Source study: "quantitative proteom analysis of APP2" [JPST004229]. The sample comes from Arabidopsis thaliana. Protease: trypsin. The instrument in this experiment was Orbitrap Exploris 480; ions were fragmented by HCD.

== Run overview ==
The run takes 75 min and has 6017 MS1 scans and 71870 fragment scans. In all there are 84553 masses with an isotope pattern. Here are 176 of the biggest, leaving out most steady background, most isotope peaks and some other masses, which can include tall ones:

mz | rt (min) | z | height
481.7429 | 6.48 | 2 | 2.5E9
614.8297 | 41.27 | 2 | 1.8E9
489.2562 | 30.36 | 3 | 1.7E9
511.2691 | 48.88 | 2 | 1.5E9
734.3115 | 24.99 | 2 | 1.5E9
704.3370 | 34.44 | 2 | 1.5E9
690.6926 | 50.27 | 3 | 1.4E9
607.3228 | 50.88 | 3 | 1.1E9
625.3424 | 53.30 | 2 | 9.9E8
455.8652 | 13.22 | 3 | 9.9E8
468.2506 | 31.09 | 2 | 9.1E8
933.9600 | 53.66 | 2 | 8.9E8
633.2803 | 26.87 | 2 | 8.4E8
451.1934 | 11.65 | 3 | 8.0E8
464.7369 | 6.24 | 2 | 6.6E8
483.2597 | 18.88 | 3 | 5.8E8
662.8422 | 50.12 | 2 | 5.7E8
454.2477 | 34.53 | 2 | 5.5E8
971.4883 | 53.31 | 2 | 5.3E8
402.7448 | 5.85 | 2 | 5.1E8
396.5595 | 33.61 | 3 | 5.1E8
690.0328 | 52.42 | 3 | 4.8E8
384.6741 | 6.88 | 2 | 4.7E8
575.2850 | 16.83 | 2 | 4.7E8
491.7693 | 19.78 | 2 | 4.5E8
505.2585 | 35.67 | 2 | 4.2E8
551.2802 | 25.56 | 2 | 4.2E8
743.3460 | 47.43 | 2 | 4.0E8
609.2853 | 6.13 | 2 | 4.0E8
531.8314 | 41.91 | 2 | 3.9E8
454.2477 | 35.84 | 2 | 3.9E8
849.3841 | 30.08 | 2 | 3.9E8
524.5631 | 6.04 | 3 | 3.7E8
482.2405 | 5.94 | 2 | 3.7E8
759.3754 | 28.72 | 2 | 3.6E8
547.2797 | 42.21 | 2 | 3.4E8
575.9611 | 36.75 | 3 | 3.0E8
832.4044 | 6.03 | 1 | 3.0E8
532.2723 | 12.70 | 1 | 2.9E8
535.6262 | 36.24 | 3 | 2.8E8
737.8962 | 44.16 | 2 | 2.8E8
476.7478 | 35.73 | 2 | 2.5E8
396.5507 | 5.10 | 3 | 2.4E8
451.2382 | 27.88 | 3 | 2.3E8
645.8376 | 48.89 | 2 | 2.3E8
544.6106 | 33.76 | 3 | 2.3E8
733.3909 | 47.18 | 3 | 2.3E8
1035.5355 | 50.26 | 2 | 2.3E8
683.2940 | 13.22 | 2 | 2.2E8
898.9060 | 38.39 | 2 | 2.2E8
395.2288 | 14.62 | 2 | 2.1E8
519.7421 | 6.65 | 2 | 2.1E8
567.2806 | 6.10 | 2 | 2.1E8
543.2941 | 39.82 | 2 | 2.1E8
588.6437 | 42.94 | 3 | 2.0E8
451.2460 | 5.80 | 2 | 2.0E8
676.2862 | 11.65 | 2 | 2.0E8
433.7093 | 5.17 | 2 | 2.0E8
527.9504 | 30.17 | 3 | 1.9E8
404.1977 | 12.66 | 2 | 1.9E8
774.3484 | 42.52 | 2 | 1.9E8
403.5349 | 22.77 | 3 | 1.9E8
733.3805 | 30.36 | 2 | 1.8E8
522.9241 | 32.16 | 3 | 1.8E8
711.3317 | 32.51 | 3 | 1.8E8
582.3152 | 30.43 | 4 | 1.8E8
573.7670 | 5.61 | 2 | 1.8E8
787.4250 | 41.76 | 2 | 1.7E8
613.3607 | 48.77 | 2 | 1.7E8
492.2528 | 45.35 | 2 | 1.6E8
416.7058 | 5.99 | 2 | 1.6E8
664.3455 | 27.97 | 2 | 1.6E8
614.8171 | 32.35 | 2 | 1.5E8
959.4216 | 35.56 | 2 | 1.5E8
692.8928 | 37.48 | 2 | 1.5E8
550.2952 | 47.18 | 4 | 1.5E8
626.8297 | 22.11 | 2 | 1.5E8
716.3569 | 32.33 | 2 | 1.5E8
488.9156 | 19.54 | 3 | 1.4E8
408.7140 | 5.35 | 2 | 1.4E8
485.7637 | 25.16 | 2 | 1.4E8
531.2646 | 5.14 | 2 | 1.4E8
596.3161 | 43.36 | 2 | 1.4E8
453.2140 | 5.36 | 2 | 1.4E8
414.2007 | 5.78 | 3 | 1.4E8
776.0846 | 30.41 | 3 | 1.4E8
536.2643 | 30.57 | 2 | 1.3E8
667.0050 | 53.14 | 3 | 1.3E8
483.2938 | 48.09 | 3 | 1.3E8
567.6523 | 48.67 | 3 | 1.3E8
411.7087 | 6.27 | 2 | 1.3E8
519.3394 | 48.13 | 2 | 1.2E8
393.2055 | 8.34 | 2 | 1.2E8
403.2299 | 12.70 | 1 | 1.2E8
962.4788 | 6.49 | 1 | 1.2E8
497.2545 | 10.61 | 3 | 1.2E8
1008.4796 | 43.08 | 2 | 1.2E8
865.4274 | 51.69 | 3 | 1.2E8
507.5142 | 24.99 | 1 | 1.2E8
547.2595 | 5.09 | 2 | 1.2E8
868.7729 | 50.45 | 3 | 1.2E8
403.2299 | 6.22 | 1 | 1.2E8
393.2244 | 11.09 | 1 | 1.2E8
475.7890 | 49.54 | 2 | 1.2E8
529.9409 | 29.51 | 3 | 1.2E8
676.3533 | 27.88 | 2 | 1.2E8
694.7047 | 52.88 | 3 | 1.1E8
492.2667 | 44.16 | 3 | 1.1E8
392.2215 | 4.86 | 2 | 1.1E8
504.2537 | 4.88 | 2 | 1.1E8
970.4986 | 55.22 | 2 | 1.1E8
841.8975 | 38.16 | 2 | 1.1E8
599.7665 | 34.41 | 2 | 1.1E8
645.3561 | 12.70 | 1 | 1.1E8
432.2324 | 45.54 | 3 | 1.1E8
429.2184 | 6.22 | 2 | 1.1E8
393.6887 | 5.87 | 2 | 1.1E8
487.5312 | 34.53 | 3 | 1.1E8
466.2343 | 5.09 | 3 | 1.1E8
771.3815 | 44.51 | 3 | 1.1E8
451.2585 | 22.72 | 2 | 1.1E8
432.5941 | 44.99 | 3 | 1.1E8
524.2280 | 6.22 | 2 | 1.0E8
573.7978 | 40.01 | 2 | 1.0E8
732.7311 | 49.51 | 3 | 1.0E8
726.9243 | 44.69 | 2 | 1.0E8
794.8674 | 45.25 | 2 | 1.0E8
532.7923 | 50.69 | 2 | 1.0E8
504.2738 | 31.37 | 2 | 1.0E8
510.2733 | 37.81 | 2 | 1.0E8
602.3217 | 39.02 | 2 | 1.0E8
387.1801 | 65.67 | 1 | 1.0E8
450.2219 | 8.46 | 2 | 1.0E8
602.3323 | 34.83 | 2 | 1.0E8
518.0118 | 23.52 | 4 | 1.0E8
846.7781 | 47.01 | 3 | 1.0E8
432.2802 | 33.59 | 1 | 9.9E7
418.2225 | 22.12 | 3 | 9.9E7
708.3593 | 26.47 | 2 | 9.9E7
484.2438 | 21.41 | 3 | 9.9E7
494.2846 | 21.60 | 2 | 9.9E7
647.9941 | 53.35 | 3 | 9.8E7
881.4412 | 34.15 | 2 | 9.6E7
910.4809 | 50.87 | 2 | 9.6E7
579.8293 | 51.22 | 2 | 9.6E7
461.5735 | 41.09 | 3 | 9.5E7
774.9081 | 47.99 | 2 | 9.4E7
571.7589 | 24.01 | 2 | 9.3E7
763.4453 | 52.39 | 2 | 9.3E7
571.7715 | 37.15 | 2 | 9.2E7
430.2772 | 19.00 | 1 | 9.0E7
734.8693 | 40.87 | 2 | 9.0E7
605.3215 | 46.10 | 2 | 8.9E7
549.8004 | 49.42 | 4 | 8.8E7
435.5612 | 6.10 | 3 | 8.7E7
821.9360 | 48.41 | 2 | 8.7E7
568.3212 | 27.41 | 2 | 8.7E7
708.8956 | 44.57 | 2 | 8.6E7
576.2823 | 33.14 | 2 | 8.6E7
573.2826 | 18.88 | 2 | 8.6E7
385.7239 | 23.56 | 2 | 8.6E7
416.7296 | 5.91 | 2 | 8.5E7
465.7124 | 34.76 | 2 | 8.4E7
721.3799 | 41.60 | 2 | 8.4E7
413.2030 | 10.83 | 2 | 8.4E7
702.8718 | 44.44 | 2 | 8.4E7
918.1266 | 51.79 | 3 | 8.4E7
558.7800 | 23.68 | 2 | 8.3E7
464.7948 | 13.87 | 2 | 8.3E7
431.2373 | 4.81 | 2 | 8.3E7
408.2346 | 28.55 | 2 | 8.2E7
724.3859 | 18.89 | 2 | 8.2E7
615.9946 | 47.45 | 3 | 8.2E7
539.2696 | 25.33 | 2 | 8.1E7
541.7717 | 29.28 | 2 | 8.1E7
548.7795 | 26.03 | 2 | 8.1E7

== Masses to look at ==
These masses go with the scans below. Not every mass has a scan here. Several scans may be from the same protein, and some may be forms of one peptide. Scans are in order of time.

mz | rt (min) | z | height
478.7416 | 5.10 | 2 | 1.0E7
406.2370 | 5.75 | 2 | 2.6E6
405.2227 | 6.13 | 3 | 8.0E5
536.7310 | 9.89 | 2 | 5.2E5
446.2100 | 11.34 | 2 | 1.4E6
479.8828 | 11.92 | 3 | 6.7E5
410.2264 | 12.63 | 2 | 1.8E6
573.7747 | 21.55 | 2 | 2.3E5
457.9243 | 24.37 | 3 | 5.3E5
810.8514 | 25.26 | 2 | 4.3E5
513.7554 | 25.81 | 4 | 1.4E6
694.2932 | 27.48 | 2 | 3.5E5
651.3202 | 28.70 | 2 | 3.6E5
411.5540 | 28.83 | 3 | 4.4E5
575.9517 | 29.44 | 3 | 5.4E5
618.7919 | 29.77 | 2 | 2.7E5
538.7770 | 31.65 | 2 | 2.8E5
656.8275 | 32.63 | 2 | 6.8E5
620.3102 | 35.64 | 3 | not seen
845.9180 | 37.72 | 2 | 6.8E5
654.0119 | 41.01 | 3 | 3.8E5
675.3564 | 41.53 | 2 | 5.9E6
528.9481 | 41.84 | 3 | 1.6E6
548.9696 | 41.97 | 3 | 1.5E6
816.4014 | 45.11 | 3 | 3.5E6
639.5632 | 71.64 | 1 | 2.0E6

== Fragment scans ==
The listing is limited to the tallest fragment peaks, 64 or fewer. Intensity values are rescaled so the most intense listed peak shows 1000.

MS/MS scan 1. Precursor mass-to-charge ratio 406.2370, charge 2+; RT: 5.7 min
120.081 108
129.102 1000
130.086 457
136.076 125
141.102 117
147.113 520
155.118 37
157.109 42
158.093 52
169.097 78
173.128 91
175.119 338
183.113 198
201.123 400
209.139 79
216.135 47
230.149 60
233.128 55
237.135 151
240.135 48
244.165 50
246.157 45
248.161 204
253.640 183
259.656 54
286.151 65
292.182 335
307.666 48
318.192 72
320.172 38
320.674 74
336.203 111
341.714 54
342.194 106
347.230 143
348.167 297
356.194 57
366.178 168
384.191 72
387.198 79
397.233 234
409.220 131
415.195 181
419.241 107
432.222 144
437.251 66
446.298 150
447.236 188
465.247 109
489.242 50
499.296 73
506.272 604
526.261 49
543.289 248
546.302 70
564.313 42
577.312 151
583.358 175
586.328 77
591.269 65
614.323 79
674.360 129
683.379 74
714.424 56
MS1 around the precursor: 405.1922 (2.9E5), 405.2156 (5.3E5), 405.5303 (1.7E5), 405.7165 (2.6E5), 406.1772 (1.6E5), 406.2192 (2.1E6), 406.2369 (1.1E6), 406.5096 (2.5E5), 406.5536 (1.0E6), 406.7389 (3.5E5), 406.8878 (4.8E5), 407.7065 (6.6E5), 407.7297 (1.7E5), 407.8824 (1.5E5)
Shortlist:
1) EVHVVTK [near certain]
Peak annotations:
y1-18 129.10
y1-17 130.09
y1 147.11
a2 201.12
y2-18 230.15
b4^2 233.13
y2 248.16
y5^2 292.18
internal-VHV 336.20
y6^2 341.71
y3 347.23
b3-18 348.17
b3 366.18
prec-18^2 397.23
a4 437.25
y4 446.30
b4-18 447.24
b4 465.25
b5-18 546.30
b5 564.31
y5 583.36

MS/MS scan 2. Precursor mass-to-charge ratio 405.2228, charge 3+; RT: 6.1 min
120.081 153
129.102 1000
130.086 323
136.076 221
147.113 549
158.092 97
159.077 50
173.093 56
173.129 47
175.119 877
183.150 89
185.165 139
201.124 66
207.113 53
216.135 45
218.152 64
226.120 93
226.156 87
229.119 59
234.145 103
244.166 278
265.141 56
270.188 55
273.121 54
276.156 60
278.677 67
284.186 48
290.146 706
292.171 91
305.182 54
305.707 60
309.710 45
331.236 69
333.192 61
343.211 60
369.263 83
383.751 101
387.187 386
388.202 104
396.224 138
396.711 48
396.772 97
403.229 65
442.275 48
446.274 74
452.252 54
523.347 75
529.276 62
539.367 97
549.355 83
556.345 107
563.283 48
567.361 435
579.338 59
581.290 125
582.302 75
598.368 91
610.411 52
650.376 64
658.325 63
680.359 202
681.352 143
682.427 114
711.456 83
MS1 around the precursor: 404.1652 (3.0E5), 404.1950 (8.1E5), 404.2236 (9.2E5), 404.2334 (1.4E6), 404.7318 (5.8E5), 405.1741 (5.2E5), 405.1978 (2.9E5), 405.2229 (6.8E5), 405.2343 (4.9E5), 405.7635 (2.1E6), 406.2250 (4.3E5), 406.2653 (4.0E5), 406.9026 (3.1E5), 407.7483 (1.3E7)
Shortlist:
1) RKEDEPQLAK [near certain]
Peak annotations:
y1-18 129.10
y1-17 130.09
y1 147.11
y2-17 201.12
y2 218.15
b4^2 265.14
y5^2 278.68
y3 331.24
b4 529.28
y5 556.35
b5 658.33

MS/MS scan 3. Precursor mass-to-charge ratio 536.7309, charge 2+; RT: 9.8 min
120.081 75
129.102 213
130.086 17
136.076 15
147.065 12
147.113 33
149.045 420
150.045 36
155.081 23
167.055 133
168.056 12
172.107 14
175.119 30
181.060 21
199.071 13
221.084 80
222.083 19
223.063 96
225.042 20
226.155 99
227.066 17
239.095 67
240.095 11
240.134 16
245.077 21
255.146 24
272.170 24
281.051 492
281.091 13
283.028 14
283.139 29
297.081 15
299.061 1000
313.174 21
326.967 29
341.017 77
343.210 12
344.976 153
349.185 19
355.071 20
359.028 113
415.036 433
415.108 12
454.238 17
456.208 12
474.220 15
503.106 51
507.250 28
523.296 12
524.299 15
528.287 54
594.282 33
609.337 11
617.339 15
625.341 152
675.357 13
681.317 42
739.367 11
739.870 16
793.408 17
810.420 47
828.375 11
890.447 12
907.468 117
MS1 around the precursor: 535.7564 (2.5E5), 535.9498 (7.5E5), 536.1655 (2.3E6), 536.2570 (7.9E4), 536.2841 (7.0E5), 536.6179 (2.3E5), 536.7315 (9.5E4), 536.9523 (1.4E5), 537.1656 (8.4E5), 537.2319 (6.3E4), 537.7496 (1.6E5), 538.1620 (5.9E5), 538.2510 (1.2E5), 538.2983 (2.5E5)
Shortlist:
1) EDFSSGTSSR [very likely]
Peak annotations:
imm F 120.08
y1 175.12
b2-18 227.07
b2 245.08
y3 349.19
y5 507.25
y6 594.28
y7 681.32
y8 828.38

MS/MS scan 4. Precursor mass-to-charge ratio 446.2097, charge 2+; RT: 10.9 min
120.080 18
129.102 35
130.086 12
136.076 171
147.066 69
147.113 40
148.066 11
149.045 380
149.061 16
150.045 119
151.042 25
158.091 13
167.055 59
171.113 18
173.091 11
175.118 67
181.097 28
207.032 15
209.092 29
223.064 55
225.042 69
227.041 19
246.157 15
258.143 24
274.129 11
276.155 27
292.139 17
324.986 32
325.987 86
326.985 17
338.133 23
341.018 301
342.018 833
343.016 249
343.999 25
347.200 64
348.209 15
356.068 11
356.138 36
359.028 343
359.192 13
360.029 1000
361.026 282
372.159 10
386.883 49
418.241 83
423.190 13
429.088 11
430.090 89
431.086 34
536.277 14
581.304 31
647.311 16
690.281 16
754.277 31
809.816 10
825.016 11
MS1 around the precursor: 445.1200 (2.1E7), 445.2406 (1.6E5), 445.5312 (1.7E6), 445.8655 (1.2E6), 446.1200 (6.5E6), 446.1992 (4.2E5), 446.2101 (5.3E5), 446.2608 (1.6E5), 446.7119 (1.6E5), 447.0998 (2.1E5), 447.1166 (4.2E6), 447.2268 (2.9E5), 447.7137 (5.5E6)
Shortlist:
1) EPEIM[Oxidation]EK [very likely]
Peak annotations:
y1-18 129.10
y1-17 130.09
y1 147.11
b2-18 209.09
y2-18 258.14
y2 276.16
b3-18 338.13
y3-64 359.19
y3 423.19
y4 536.28
y5-18 647.31

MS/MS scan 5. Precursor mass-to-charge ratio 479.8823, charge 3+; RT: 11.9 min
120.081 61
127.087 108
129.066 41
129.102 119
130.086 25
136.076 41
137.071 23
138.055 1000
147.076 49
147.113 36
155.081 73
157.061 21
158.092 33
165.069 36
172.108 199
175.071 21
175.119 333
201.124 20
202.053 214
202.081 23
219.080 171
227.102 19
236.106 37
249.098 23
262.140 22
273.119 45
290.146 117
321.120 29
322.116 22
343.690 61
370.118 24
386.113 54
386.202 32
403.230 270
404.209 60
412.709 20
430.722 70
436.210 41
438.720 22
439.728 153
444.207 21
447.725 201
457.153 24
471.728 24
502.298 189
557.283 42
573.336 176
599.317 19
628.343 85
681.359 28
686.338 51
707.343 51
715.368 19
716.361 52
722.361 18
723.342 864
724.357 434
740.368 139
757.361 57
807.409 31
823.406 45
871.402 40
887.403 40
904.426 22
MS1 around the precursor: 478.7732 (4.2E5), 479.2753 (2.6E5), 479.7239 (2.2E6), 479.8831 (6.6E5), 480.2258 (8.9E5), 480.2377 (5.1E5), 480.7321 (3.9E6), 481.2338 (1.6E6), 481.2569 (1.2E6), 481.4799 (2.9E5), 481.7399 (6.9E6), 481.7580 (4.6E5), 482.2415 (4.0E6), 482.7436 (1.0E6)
Shortlist:
1) SSSNASFAESTGHR [very likely]
Peak annotations:
imm F 120.08
a2 147.08
b2-18 157.06
y1-17 158.09
b2 175.07
y1 175.12
y8-17^2 444.21
y5 557.28
y7 757.36
y8-17 887.40
y8 904.43

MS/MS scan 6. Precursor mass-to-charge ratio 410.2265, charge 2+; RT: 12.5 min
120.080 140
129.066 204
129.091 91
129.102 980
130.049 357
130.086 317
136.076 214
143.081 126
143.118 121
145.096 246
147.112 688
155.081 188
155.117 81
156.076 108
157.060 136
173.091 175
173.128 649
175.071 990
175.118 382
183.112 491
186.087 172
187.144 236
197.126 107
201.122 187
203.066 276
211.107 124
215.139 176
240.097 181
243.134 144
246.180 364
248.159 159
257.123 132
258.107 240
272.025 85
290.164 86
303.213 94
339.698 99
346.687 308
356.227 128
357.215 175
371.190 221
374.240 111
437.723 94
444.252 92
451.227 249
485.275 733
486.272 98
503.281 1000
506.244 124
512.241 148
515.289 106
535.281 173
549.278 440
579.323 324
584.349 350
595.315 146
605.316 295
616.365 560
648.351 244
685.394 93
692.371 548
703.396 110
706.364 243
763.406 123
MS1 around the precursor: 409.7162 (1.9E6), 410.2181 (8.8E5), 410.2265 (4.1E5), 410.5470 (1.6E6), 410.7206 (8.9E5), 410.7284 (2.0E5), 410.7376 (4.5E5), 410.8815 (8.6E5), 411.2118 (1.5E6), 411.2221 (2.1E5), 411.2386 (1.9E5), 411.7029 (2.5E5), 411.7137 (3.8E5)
Shortlist:
1) LTVEETK [toss-up]
2) LTETEVK [long shot]
Another sequence also explains some of the peaks.
Peak annotations, taking the likeliest candidate:
y1-18 129.10
y1-17 130.09
y1 147.11
a2 187.14
b2-18 197.13
b2 215.14
y2 248.16
y4 506.24
y5 605.32
y6 706.36

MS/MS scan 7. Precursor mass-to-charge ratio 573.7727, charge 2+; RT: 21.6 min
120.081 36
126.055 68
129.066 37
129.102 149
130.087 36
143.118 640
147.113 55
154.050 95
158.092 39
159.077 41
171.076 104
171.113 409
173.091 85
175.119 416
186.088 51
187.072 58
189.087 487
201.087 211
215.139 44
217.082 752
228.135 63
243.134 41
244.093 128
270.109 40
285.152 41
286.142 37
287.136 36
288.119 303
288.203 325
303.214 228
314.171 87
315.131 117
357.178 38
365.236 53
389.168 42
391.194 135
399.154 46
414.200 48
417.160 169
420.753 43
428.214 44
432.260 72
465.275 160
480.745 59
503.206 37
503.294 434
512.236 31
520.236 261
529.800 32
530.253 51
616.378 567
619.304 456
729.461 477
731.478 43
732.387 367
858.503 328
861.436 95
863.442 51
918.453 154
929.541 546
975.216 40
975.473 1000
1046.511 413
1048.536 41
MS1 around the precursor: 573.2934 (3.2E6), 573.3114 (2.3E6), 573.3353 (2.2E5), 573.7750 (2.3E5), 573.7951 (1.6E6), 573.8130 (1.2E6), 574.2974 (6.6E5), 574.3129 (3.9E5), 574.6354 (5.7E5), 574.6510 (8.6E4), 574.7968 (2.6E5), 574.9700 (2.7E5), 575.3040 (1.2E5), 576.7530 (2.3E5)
Shortlist:
1) ENIAVDNESR [very likely]
Peak annotations:
y1-17 158.09
y1 175.12
b2 244.09
b3 357.18
y3 391.19
b4 428.21
Likely co-fragmented peptide: VAGGEIVESER [z=2] - b2 171.11, b3 228.14, b5 414.20, y4 520.24, y5 619.30, y6 732.39, y7 861.44, y8 918.45, y9 975.47, y10 1046.51

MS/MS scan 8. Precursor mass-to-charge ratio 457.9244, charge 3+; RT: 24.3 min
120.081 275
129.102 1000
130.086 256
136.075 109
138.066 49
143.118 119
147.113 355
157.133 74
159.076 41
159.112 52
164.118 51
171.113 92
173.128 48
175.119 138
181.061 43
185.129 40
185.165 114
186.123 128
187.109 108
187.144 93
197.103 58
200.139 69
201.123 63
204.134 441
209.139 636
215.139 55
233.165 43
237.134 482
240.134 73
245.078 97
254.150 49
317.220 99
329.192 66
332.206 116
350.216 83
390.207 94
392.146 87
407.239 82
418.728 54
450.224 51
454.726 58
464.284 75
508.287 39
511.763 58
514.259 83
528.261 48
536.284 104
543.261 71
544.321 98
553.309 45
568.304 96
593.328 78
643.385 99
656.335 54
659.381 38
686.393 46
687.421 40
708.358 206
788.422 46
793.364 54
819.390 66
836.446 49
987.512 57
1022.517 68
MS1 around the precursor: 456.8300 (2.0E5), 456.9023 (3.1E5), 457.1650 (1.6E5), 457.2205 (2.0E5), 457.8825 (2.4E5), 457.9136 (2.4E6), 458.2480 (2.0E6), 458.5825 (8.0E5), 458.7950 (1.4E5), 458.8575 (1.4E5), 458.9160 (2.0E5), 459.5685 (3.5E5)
Shortlist:
1) VATIAQEEGLGKR [very likely]
Peak annotations:
a2 143.12
b2 171.11
y1 175.12
b3-18 254.15
y8-17^2 450.22
y6 659.38
y7 788.42
y9 987.51
Likely co-fragmented peptide: HVIGEKDEFIGK [z=3] - y1 147.11, y2 204.13, b2 237.13, b3 350.22, b4 407.24, y4 464.28, b5 536.28, y5 593.33, y6 708.36, y7 836.45, y9 1022.52

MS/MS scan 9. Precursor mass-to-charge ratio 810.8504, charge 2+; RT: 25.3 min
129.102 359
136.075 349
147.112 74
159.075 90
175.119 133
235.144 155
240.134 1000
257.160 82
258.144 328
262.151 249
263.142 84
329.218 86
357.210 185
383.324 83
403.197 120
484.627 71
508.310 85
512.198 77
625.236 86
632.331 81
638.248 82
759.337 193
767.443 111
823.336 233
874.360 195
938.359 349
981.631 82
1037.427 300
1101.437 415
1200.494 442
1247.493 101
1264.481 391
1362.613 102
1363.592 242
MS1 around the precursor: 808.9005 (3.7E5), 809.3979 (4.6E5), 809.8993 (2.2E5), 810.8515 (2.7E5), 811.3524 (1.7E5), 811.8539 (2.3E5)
Shortlist:
1) GTVVYYDGQM[Oxidation]NDSR [near certain]
Peak annotations:
imm Y 136.08
b2 159.08
y1 175.12
b3-18 240.13
b3 258.14
y2 262.15
a4 329.22
b4 357.21
y5 638.25
y7-64 759.34
y7 823.34
y8-64 874.36
y8 938.36
y9-64 1037.43
y9 1101.44
y10-64 1200.49
y10 1264.48

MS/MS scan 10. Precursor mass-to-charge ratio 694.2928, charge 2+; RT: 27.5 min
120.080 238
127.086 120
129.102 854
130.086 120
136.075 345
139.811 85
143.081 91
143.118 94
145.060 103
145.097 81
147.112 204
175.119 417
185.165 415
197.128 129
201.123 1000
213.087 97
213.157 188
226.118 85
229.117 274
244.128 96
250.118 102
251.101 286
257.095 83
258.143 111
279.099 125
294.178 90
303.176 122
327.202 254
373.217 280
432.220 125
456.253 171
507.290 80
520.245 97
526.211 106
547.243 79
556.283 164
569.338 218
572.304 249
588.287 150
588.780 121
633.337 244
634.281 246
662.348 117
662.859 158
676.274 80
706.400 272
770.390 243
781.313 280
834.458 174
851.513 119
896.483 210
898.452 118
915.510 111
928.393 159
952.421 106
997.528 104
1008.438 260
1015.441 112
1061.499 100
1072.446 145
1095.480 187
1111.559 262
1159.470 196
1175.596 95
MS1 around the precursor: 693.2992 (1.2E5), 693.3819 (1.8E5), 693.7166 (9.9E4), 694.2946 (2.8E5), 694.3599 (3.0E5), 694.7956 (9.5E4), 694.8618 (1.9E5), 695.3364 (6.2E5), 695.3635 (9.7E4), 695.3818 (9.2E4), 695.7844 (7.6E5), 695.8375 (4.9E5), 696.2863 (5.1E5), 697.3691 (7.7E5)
Shortlist:
1) DLSGSFM[Oxidation]SDEQR [near certain]
Peak annotations:
imm F 120.08
y1 175.12
a2 201.12
b2 229.12
internal-LSG 258.14
y2 303.18
y3 432.22
y4 547.24
y5 634.28
y6 781.31
y7 928.39
y9-64 1008.44
y9 1072.45
y10 1159.47

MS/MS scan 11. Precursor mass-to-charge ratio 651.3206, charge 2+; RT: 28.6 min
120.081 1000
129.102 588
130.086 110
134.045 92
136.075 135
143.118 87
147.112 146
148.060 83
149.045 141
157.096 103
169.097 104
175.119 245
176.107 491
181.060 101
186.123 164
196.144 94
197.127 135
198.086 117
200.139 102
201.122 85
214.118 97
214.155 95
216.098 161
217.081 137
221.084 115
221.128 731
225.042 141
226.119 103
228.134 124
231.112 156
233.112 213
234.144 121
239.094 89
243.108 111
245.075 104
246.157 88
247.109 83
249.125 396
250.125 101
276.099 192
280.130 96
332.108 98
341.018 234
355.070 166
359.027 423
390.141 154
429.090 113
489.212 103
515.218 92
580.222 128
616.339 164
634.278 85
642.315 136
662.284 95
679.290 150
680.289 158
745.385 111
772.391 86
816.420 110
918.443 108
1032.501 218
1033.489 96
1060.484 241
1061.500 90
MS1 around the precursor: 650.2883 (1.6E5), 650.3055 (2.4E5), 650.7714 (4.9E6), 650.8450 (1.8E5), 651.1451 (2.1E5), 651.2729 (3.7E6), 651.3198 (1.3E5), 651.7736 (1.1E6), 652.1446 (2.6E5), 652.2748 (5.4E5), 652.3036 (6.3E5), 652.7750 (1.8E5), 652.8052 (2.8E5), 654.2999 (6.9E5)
Shortlist:
1) QLDEAEAAVEAR [very likely]
Peak annotations:
y1 175.12
a2 214.16
y2 246.16
y6 616.34
prec-18^2 642.32
y7 745.39
y8 816.42
y10 1060.48

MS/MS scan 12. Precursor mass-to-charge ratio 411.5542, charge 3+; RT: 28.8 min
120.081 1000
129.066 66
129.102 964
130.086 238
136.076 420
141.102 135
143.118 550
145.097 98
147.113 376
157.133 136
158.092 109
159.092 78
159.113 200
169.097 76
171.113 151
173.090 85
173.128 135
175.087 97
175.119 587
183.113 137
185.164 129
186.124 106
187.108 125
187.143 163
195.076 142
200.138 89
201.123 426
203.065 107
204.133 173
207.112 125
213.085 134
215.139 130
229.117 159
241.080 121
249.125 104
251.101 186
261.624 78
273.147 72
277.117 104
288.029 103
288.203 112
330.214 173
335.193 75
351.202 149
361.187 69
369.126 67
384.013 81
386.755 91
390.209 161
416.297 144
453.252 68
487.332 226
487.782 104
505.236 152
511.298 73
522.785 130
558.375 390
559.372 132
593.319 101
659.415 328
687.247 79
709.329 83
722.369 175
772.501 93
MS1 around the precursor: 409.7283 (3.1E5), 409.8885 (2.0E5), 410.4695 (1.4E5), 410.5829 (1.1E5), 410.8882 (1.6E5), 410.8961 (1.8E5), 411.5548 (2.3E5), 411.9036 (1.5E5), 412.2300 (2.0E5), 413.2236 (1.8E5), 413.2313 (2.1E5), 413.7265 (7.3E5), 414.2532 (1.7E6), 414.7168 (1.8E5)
Shortlist:
1) EESDLTAALKR [near certain]
Peak annotations:
y1-17 158.09
y1 175.12
y3-17^2 200.14
b2-18 241.08
y6^2 330.21
y7^2 386.76
y3 416.30
y4 487.33
y9^2 487.78
y5 558.38
y6 659.42
y7 772.50

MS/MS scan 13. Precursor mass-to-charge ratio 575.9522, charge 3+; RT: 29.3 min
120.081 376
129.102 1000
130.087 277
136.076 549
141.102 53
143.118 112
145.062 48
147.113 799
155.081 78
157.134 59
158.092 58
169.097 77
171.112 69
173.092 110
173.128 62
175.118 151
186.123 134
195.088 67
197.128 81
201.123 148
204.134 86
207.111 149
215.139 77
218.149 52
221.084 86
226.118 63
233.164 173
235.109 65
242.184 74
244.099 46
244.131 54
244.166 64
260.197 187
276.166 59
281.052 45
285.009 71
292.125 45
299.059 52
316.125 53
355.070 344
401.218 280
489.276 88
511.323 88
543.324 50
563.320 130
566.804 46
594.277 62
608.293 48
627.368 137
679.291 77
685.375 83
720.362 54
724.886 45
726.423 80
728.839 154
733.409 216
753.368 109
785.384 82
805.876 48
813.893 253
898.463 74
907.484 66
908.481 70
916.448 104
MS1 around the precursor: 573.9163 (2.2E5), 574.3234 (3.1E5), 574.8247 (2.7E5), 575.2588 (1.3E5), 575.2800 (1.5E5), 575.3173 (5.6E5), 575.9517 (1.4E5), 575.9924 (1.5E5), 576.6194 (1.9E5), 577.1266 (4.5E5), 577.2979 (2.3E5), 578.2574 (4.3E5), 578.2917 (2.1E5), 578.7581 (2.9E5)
Compared with scan 3, this peptide measures about 653.39 Da heavier. Shared peaks include that scan's y1 and y6. Shifted by that mass: scan 3's b2 to 898.46 (b8 here).
Shortlist:
1) VGLVEREDFSSGTSSR [very likely]
Peak annotations:
imm F 120.08
a2 129.10
y1-17 158.09
y1 175.12
a3 242.18
y6 594.28
y12^2 679.29
y13^2 728.84
y14^2 785.38
y15^2 813.89
b8 898.46

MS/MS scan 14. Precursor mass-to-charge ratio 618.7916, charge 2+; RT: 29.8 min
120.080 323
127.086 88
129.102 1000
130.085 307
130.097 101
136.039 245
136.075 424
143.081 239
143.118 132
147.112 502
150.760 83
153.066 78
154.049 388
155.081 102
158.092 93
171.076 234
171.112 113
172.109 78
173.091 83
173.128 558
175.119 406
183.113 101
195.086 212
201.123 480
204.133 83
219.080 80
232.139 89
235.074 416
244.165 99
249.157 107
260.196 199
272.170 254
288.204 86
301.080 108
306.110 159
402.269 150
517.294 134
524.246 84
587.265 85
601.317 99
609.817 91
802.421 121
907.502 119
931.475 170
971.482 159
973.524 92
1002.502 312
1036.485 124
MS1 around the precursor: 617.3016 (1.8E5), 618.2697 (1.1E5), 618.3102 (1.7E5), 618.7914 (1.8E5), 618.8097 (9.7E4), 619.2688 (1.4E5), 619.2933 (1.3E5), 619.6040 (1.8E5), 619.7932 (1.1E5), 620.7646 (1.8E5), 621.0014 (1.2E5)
Shortlist:
1) SM[Oxidation]AEDAVDAAIK [near certain]
Peak annotations:
y1-18 129.10
y1-17 130.09
y1 147.11
b2-64 171.08
b2 235.07
y2 260.20
b3 306.11
y4 402.27
y5 517.29
y8 802.42
y9 931.48
y10 1002.50

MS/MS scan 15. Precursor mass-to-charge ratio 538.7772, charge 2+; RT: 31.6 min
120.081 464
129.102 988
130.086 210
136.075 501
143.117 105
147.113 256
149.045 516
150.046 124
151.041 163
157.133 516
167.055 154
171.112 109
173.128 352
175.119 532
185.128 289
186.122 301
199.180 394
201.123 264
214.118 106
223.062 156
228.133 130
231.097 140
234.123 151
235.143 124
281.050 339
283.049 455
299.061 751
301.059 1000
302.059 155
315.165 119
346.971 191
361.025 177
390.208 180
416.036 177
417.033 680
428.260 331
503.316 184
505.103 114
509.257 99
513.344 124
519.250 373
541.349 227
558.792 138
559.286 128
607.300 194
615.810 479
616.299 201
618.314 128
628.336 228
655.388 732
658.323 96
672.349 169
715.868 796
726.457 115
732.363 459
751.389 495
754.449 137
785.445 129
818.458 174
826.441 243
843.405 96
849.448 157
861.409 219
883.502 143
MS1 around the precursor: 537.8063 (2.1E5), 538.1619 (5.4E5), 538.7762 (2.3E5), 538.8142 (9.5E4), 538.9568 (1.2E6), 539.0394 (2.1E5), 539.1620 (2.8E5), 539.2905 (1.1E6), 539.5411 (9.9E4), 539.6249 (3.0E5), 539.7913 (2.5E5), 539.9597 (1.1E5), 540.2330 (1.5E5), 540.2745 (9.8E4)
Shortlist:
1) EESDLTAALK [very likely]
Peak annotations:
y1-18 129.10
y1-17 130.09
y1 147.11
a2 231.10
y5 503.32
y8 818.46

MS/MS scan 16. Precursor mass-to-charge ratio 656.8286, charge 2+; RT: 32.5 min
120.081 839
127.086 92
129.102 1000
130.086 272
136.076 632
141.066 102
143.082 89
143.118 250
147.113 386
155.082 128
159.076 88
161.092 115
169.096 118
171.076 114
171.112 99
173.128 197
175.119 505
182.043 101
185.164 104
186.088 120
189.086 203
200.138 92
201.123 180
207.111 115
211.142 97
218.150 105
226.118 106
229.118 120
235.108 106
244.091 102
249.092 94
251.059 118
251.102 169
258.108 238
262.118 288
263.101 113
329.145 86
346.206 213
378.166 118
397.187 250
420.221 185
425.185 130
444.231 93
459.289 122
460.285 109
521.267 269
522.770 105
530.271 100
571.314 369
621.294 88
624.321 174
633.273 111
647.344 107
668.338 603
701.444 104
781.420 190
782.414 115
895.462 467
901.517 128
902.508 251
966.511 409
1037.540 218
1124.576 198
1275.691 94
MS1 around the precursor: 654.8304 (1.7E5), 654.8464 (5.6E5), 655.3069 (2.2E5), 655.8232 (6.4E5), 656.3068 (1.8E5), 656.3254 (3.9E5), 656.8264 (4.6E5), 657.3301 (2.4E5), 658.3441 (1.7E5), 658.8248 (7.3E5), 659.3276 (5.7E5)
Shortlist:
1) TSSAANLFTGSTR [near certain]
Peak annotations:
imm F 120.08
a2 161.09
b2-18 171.08
y1 175.12
b2 189.09
b3-18 258.11
b4-18 329.15
y4 420.22
y5 521.27
y6 668.34
y7 781.42
y8 895.46
y9 966.51
y10 1037.54
y11 1124.58

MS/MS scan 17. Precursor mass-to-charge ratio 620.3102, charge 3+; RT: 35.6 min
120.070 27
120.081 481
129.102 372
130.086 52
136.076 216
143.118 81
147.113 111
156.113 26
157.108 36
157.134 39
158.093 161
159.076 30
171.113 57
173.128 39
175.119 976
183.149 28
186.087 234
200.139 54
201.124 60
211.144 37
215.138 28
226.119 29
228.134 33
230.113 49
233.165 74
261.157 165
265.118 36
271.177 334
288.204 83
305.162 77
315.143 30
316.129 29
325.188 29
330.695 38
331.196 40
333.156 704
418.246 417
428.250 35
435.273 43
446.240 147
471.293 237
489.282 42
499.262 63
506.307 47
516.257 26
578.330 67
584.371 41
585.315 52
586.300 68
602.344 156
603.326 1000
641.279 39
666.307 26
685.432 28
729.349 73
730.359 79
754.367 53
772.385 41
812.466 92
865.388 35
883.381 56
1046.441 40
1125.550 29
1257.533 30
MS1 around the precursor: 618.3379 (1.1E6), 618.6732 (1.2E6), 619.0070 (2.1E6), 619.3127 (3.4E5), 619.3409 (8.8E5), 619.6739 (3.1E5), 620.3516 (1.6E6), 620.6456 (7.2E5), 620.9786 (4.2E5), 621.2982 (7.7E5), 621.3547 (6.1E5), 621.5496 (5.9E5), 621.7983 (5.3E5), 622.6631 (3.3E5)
Shortlist:
1) ISDDHVSEYQTIPLNK [very likely]
Peak annotations:
y1-18 129.10
y1-17 130.09
imm Y 136.08
y1 147.11
a2 173.13
b2 201.12
y2 261.16
y4 471.29
y5 584.37
y6 685.43
y13^2 772.39
b8 883.38
b9 1046.44
b11-18 1257.53

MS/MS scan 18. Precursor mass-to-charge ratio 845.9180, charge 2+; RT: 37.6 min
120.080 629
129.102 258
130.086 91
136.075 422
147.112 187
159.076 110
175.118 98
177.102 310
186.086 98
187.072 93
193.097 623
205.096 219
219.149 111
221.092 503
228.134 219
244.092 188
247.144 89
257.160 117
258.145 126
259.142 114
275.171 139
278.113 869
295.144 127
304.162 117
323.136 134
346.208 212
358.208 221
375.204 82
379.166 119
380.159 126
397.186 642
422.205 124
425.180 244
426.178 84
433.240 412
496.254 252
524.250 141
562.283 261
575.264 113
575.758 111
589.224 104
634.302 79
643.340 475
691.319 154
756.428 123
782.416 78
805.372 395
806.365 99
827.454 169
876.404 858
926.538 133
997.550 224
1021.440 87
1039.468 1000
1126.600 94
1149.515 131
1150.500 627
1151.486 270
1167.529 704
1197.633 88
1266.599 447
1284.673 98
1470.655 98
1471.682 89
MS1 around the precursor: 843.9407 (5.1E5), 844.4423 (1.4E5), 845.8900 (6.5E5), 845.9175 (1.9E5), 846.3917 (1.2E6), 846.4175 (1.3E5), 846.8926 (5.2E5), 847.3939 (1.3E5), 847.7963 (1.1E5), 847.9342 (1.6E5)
Shortlist:
1) GEGYSAEAVALPSTPNK [near certain]
Peak annotations:
y1-18 129.10
y1-17 130.09
imm Y 136.08
y1 147.11
a2 159.08
b2 187.07
b3 244.09
y3 358.21
y6 643.34
y7 756.43
y8 827.45
y9 926.54
y10 997.55
y11 1126.60
y12 1197.63
y13 1284.67
Likely co-fragmented peptide: GYGFVQYANEESAQK [z=2] - b2 221.09, y2 275.17, b3 278.11, y3 346.21, b4 425.18, y4 433.24, b5 524.25, y5 562.28, y6 691.32, y7 805.37, y8 876.40, y9 1039.47, y10 1167.53, y11 1266.60

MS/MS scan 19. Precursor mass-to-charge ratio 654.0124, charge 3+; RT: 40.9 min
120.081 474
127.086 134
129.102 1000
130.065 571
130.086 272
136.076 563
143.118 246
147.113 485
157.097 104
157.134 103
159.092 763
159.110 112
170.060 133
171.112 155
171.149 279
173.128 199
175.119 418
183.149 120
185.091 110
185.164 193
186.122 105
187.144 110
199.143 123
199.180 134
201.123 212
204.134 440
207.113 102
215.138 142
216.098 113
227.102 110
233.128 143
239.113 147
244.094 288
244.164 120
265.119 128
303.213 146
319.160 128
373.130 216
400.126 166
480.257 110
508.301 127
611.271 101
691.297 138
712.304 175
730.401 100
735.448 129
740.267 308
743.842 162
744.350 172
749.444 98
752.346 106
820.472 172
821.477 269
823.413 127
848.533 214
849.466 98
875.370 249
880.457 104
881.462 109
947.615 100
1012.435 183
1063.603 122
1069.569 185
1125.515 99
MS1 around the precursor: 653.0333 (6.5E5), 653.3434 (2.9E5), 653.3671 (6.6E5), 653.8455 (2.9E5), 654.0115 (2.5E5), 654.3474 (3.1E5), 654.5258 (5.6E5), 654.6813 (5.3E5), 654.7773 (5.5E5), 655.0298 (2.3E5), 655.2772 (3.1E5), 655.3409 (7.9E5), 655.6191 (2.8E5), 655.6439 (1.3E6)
Shortlist:
1) VVPRPSVLVNM[Oxidation]SLEEM[Oxidation]K [very likely]
Peak annotations:
y1-18 129.10
y1-17 130.09
y1 147.11
a2 171.15
b2 199.14
b7 735.45
y6 752.35
b8 848.53
b9 947.62

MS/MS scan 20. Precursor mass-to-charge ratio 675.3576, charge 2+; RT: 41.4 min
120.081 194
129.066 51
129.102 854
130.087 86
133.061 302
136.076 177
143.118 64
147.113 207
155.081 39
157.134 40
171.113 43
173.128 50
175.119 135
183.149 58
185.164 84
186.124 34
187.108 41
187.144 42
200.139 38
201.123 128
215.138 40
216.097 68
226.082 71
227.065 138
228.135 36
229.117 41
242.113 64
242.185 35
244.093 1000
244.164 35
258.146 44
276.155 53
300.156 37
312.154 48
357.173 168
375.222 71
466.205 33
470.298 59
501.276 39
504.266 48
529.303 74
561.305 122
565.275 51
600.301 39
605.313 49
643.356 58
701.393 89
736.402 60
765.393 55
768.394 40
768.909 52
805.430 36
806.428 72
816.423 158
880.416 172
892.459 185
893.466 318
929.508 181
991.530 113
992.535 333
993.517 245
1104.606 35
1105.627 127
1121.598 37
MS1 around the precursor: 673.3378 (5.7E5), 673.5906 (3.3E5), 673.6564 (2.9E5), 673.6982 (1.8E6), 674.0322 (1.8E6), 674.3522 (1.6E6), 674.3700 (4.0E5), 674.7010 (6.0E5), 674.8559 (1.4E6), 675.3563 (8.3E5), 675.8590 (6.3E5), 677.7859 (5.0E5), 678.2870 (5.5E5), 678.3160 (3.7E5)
Shortlist:
1) DLKLDSIVM[Oxidation]GSR [very likely]
Peak annotations:
y1 175.12
a2 201.12
b2 229.12
y4 466.21
b4 470.30
y5-64 501.28
y10-64^2 529.30
y10^2 561.31
y5 565.28
prec-64^2 643.36
y7-64 701.39
y7 765.39
y8-64 816.42
y8 880.42
y9-64 929.51
y9 993.52
y10 1121.60

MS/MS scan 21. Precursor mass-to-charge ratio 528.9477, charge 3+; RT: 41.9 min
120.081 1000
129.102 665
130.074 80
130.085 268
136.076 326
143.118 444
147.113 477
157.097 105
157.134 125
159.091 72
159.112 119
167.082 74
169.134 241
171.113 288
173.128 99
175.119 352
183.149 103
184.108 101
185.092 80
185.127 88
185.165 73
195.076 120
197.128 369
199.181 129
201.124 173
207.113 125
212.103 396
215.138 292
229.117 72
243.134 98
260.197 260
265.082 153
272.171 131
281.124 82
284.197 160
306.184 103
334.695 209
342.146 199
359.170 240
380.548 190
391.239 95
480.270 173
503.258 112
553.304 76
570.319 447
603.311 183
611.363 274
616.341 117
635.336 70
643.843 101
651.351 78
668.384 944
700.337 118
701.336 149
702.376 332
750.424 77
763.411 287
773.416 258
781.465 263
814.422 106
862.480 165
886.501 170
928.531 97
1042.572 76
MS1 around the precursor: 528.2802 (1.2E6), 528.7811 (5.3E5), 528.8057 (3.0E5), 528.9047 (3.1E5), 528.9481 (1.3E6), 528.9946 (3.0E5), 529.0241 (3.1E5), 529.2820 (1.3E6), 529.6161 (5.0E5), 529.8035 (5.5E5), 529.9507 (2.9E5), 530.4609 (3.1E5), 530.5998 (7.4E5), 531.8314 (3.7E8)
Shortlist:
1) NPSFPNFIGPNKPR [near certain]
Peak annotations:
imm F 120.08
y1 175.12
a2 184.11
b2-17 195.08
b2 212.10
y2 272.17
b3-18 281.12
y5^2 306.18
y6^2 334.70
internal-FPN 359.17
y7^2 391.24
y10^2 570.32
y5 611.36
y11-17^2 635.34
y6-17 651.35
y6 668.38
y7 781.47
y8 928.53
y9 1042.57
Likely co-fragmented peptide: VPVFLDGGVR [z=2] - b2 197.13, y5 503.26, y6 616.34, y7 763.41, y8 862.48

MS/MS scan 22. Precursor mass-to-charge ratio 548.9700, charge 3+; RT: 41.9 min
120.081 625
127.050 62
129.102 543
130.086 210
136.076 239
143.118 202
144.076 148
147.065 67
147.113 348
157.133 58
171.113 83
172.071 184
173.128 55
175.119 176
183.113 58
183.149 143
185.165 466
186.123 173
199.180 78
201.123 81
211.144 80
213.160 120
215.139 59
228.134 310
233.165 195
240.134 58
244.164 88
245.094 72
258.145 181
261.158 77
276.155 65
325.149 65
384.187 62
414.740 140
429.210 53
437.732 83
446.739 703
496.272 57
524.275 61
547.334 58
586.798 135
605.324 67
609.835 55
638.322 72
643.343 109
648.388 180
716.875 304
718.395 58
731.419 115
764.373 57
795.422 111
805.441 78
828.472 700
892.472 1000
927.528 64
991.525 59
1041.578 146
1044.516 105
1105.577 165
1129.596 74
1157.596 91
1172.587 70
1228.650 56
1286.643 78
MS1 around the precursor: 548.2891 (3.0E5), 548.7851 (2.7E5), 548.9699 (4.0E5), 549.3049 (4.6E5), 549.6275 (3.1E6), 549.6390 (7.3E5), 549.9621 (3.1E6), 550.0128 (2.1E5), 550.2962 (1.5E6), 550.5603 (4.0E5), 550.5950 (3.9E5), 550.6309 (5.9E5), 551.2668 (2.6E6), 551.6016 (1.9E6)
Shortlist:
1) VIFIDADRPSAALEK [very likely]
Peak annotations:
imm F 120.08
y1-18 129.10
y1-17 130.09
y1 147.11
a2 185.17
b2 213.16
y2-18 258.15
y2 276.16
y11^2 586.80
y12^2 643.34
y13^2 716.88
y11 1172.59
Likely co-fragmented peptide: NGSGLINVPM[Oxidation]TFRPK [z=3] - b2 172.07, y2 244.16, b5 429.21, y4 547.33, y6 795.42, y7 892.47, y9 1105.58

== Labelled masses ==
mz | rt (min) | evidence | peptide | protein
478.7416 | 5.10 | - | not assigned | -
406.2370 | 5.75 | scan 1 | EVHVVTK | hypothetical protein (A0A384LEC5)
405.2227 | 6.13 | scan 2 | RKEDEPQLAK | CSN5A
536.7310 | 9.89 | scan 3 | EDFSSGTSSR | SDP6
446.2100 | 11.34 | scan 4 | EPEIM[Oxidation]EK | hypothetical protein (A0A384LEC5)
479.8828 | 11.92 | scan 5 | SSSNASFAESTGHR | KIN14A
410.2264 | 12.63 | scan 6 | LTVEETK (uncertain) | RANBP1A (or a close relative), if the peptide is right
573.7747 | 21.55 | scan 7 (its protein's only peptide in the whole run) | ENIAVDNESR | At4g02110 (rests on one peptide)
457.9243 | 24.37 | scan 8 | VATIAQEEGLGKR | SDP6
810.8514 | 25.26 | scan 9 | GTVVYYDGQM[Oxidation]NDSR | SDP6
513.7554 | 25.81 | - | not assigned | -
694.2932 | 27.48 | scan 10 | DLSGSFM[Oxidation]SDEQR | hypothetical protein (A0A654FDQ5)
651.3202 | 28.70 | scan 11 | QLDEAEAAVEAR | PVA41
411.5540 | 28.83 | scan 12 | EESDLTAALKR | AER
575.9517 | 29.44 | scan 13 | VGLVEREDFSSGTSSR | SDP6
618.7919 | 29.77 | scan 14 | SM[Oxidation]AEDAVDAAIK | SDP6
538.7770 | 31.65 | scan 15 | EESDLTAALK | AER
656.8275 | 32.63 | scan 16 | TSSAANLFTGSTR | PTP1
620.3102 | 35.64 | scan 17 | ISDDHVSEYQTIPLNK | CSN5A
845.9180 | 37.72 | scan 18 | GEGYSAEAVALPSTPNK | KIN14A
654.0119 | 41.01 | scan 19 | VVPRPSVLVNM[Oxidation]SLEEM[Oxidation]K | KIN14A
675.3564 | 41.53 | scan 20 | DLKLDSIVM[Oxidation]GSR | hypothetical protein (A0A384LEC5)
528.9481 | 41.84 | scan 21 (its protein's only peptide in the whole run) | NPSFPNFIGPNKPR | XXT2 (rests on one peptide)
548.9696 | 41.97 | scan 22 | VIFIDADRPSAALEK | PVA41
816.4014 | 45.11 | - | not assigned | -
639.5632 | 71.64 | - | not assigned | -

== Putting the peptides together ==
- Scans 1, 4 and 20: 3 peptides of hypothetical protein (AXX17_At3g48390, A0A384LEC5). These scans cover residues 68-74, 95-101 and 117-128 of its 160 residues.
- Scans 2 and 17: 2 peptides of COP9 signalosome complex subunit 5a (CSN5A, Q8LAZ7). These scans cover residues 199-214 and 300-309 of its 357 residues.
- Scans 3, 8, 9, 13 and 14: 5 peptides of Glycerol-3-phosphate dehydrogenase SDP6, mitochondrial (SDP6, Q9SS48). These scans cover residues 99-114, 222-235, 444-455 and 525-537 of its 629 residues.
- Scans 5, 18 and 19: 3 peptides of Kinesin-like protein KIN-14A (KIN14A, Q9LX99). These scans cover residues 23-36, 685-701 and 1209-1225 of its 1273 residues.
- Scans 11 and 22: 2 peptides of Vesicle-associated protein 4-1 (PVA41, Q1ECE0). These scans cover residues 196-210 and 214-225 of its 266 residues.
- Scans 12 and 15: 2 peptides of NADPH-dependent oxidoreductase 2-alkenal reductase (AER, Q39172). These scans cover residues 210-220 of its 345 residues.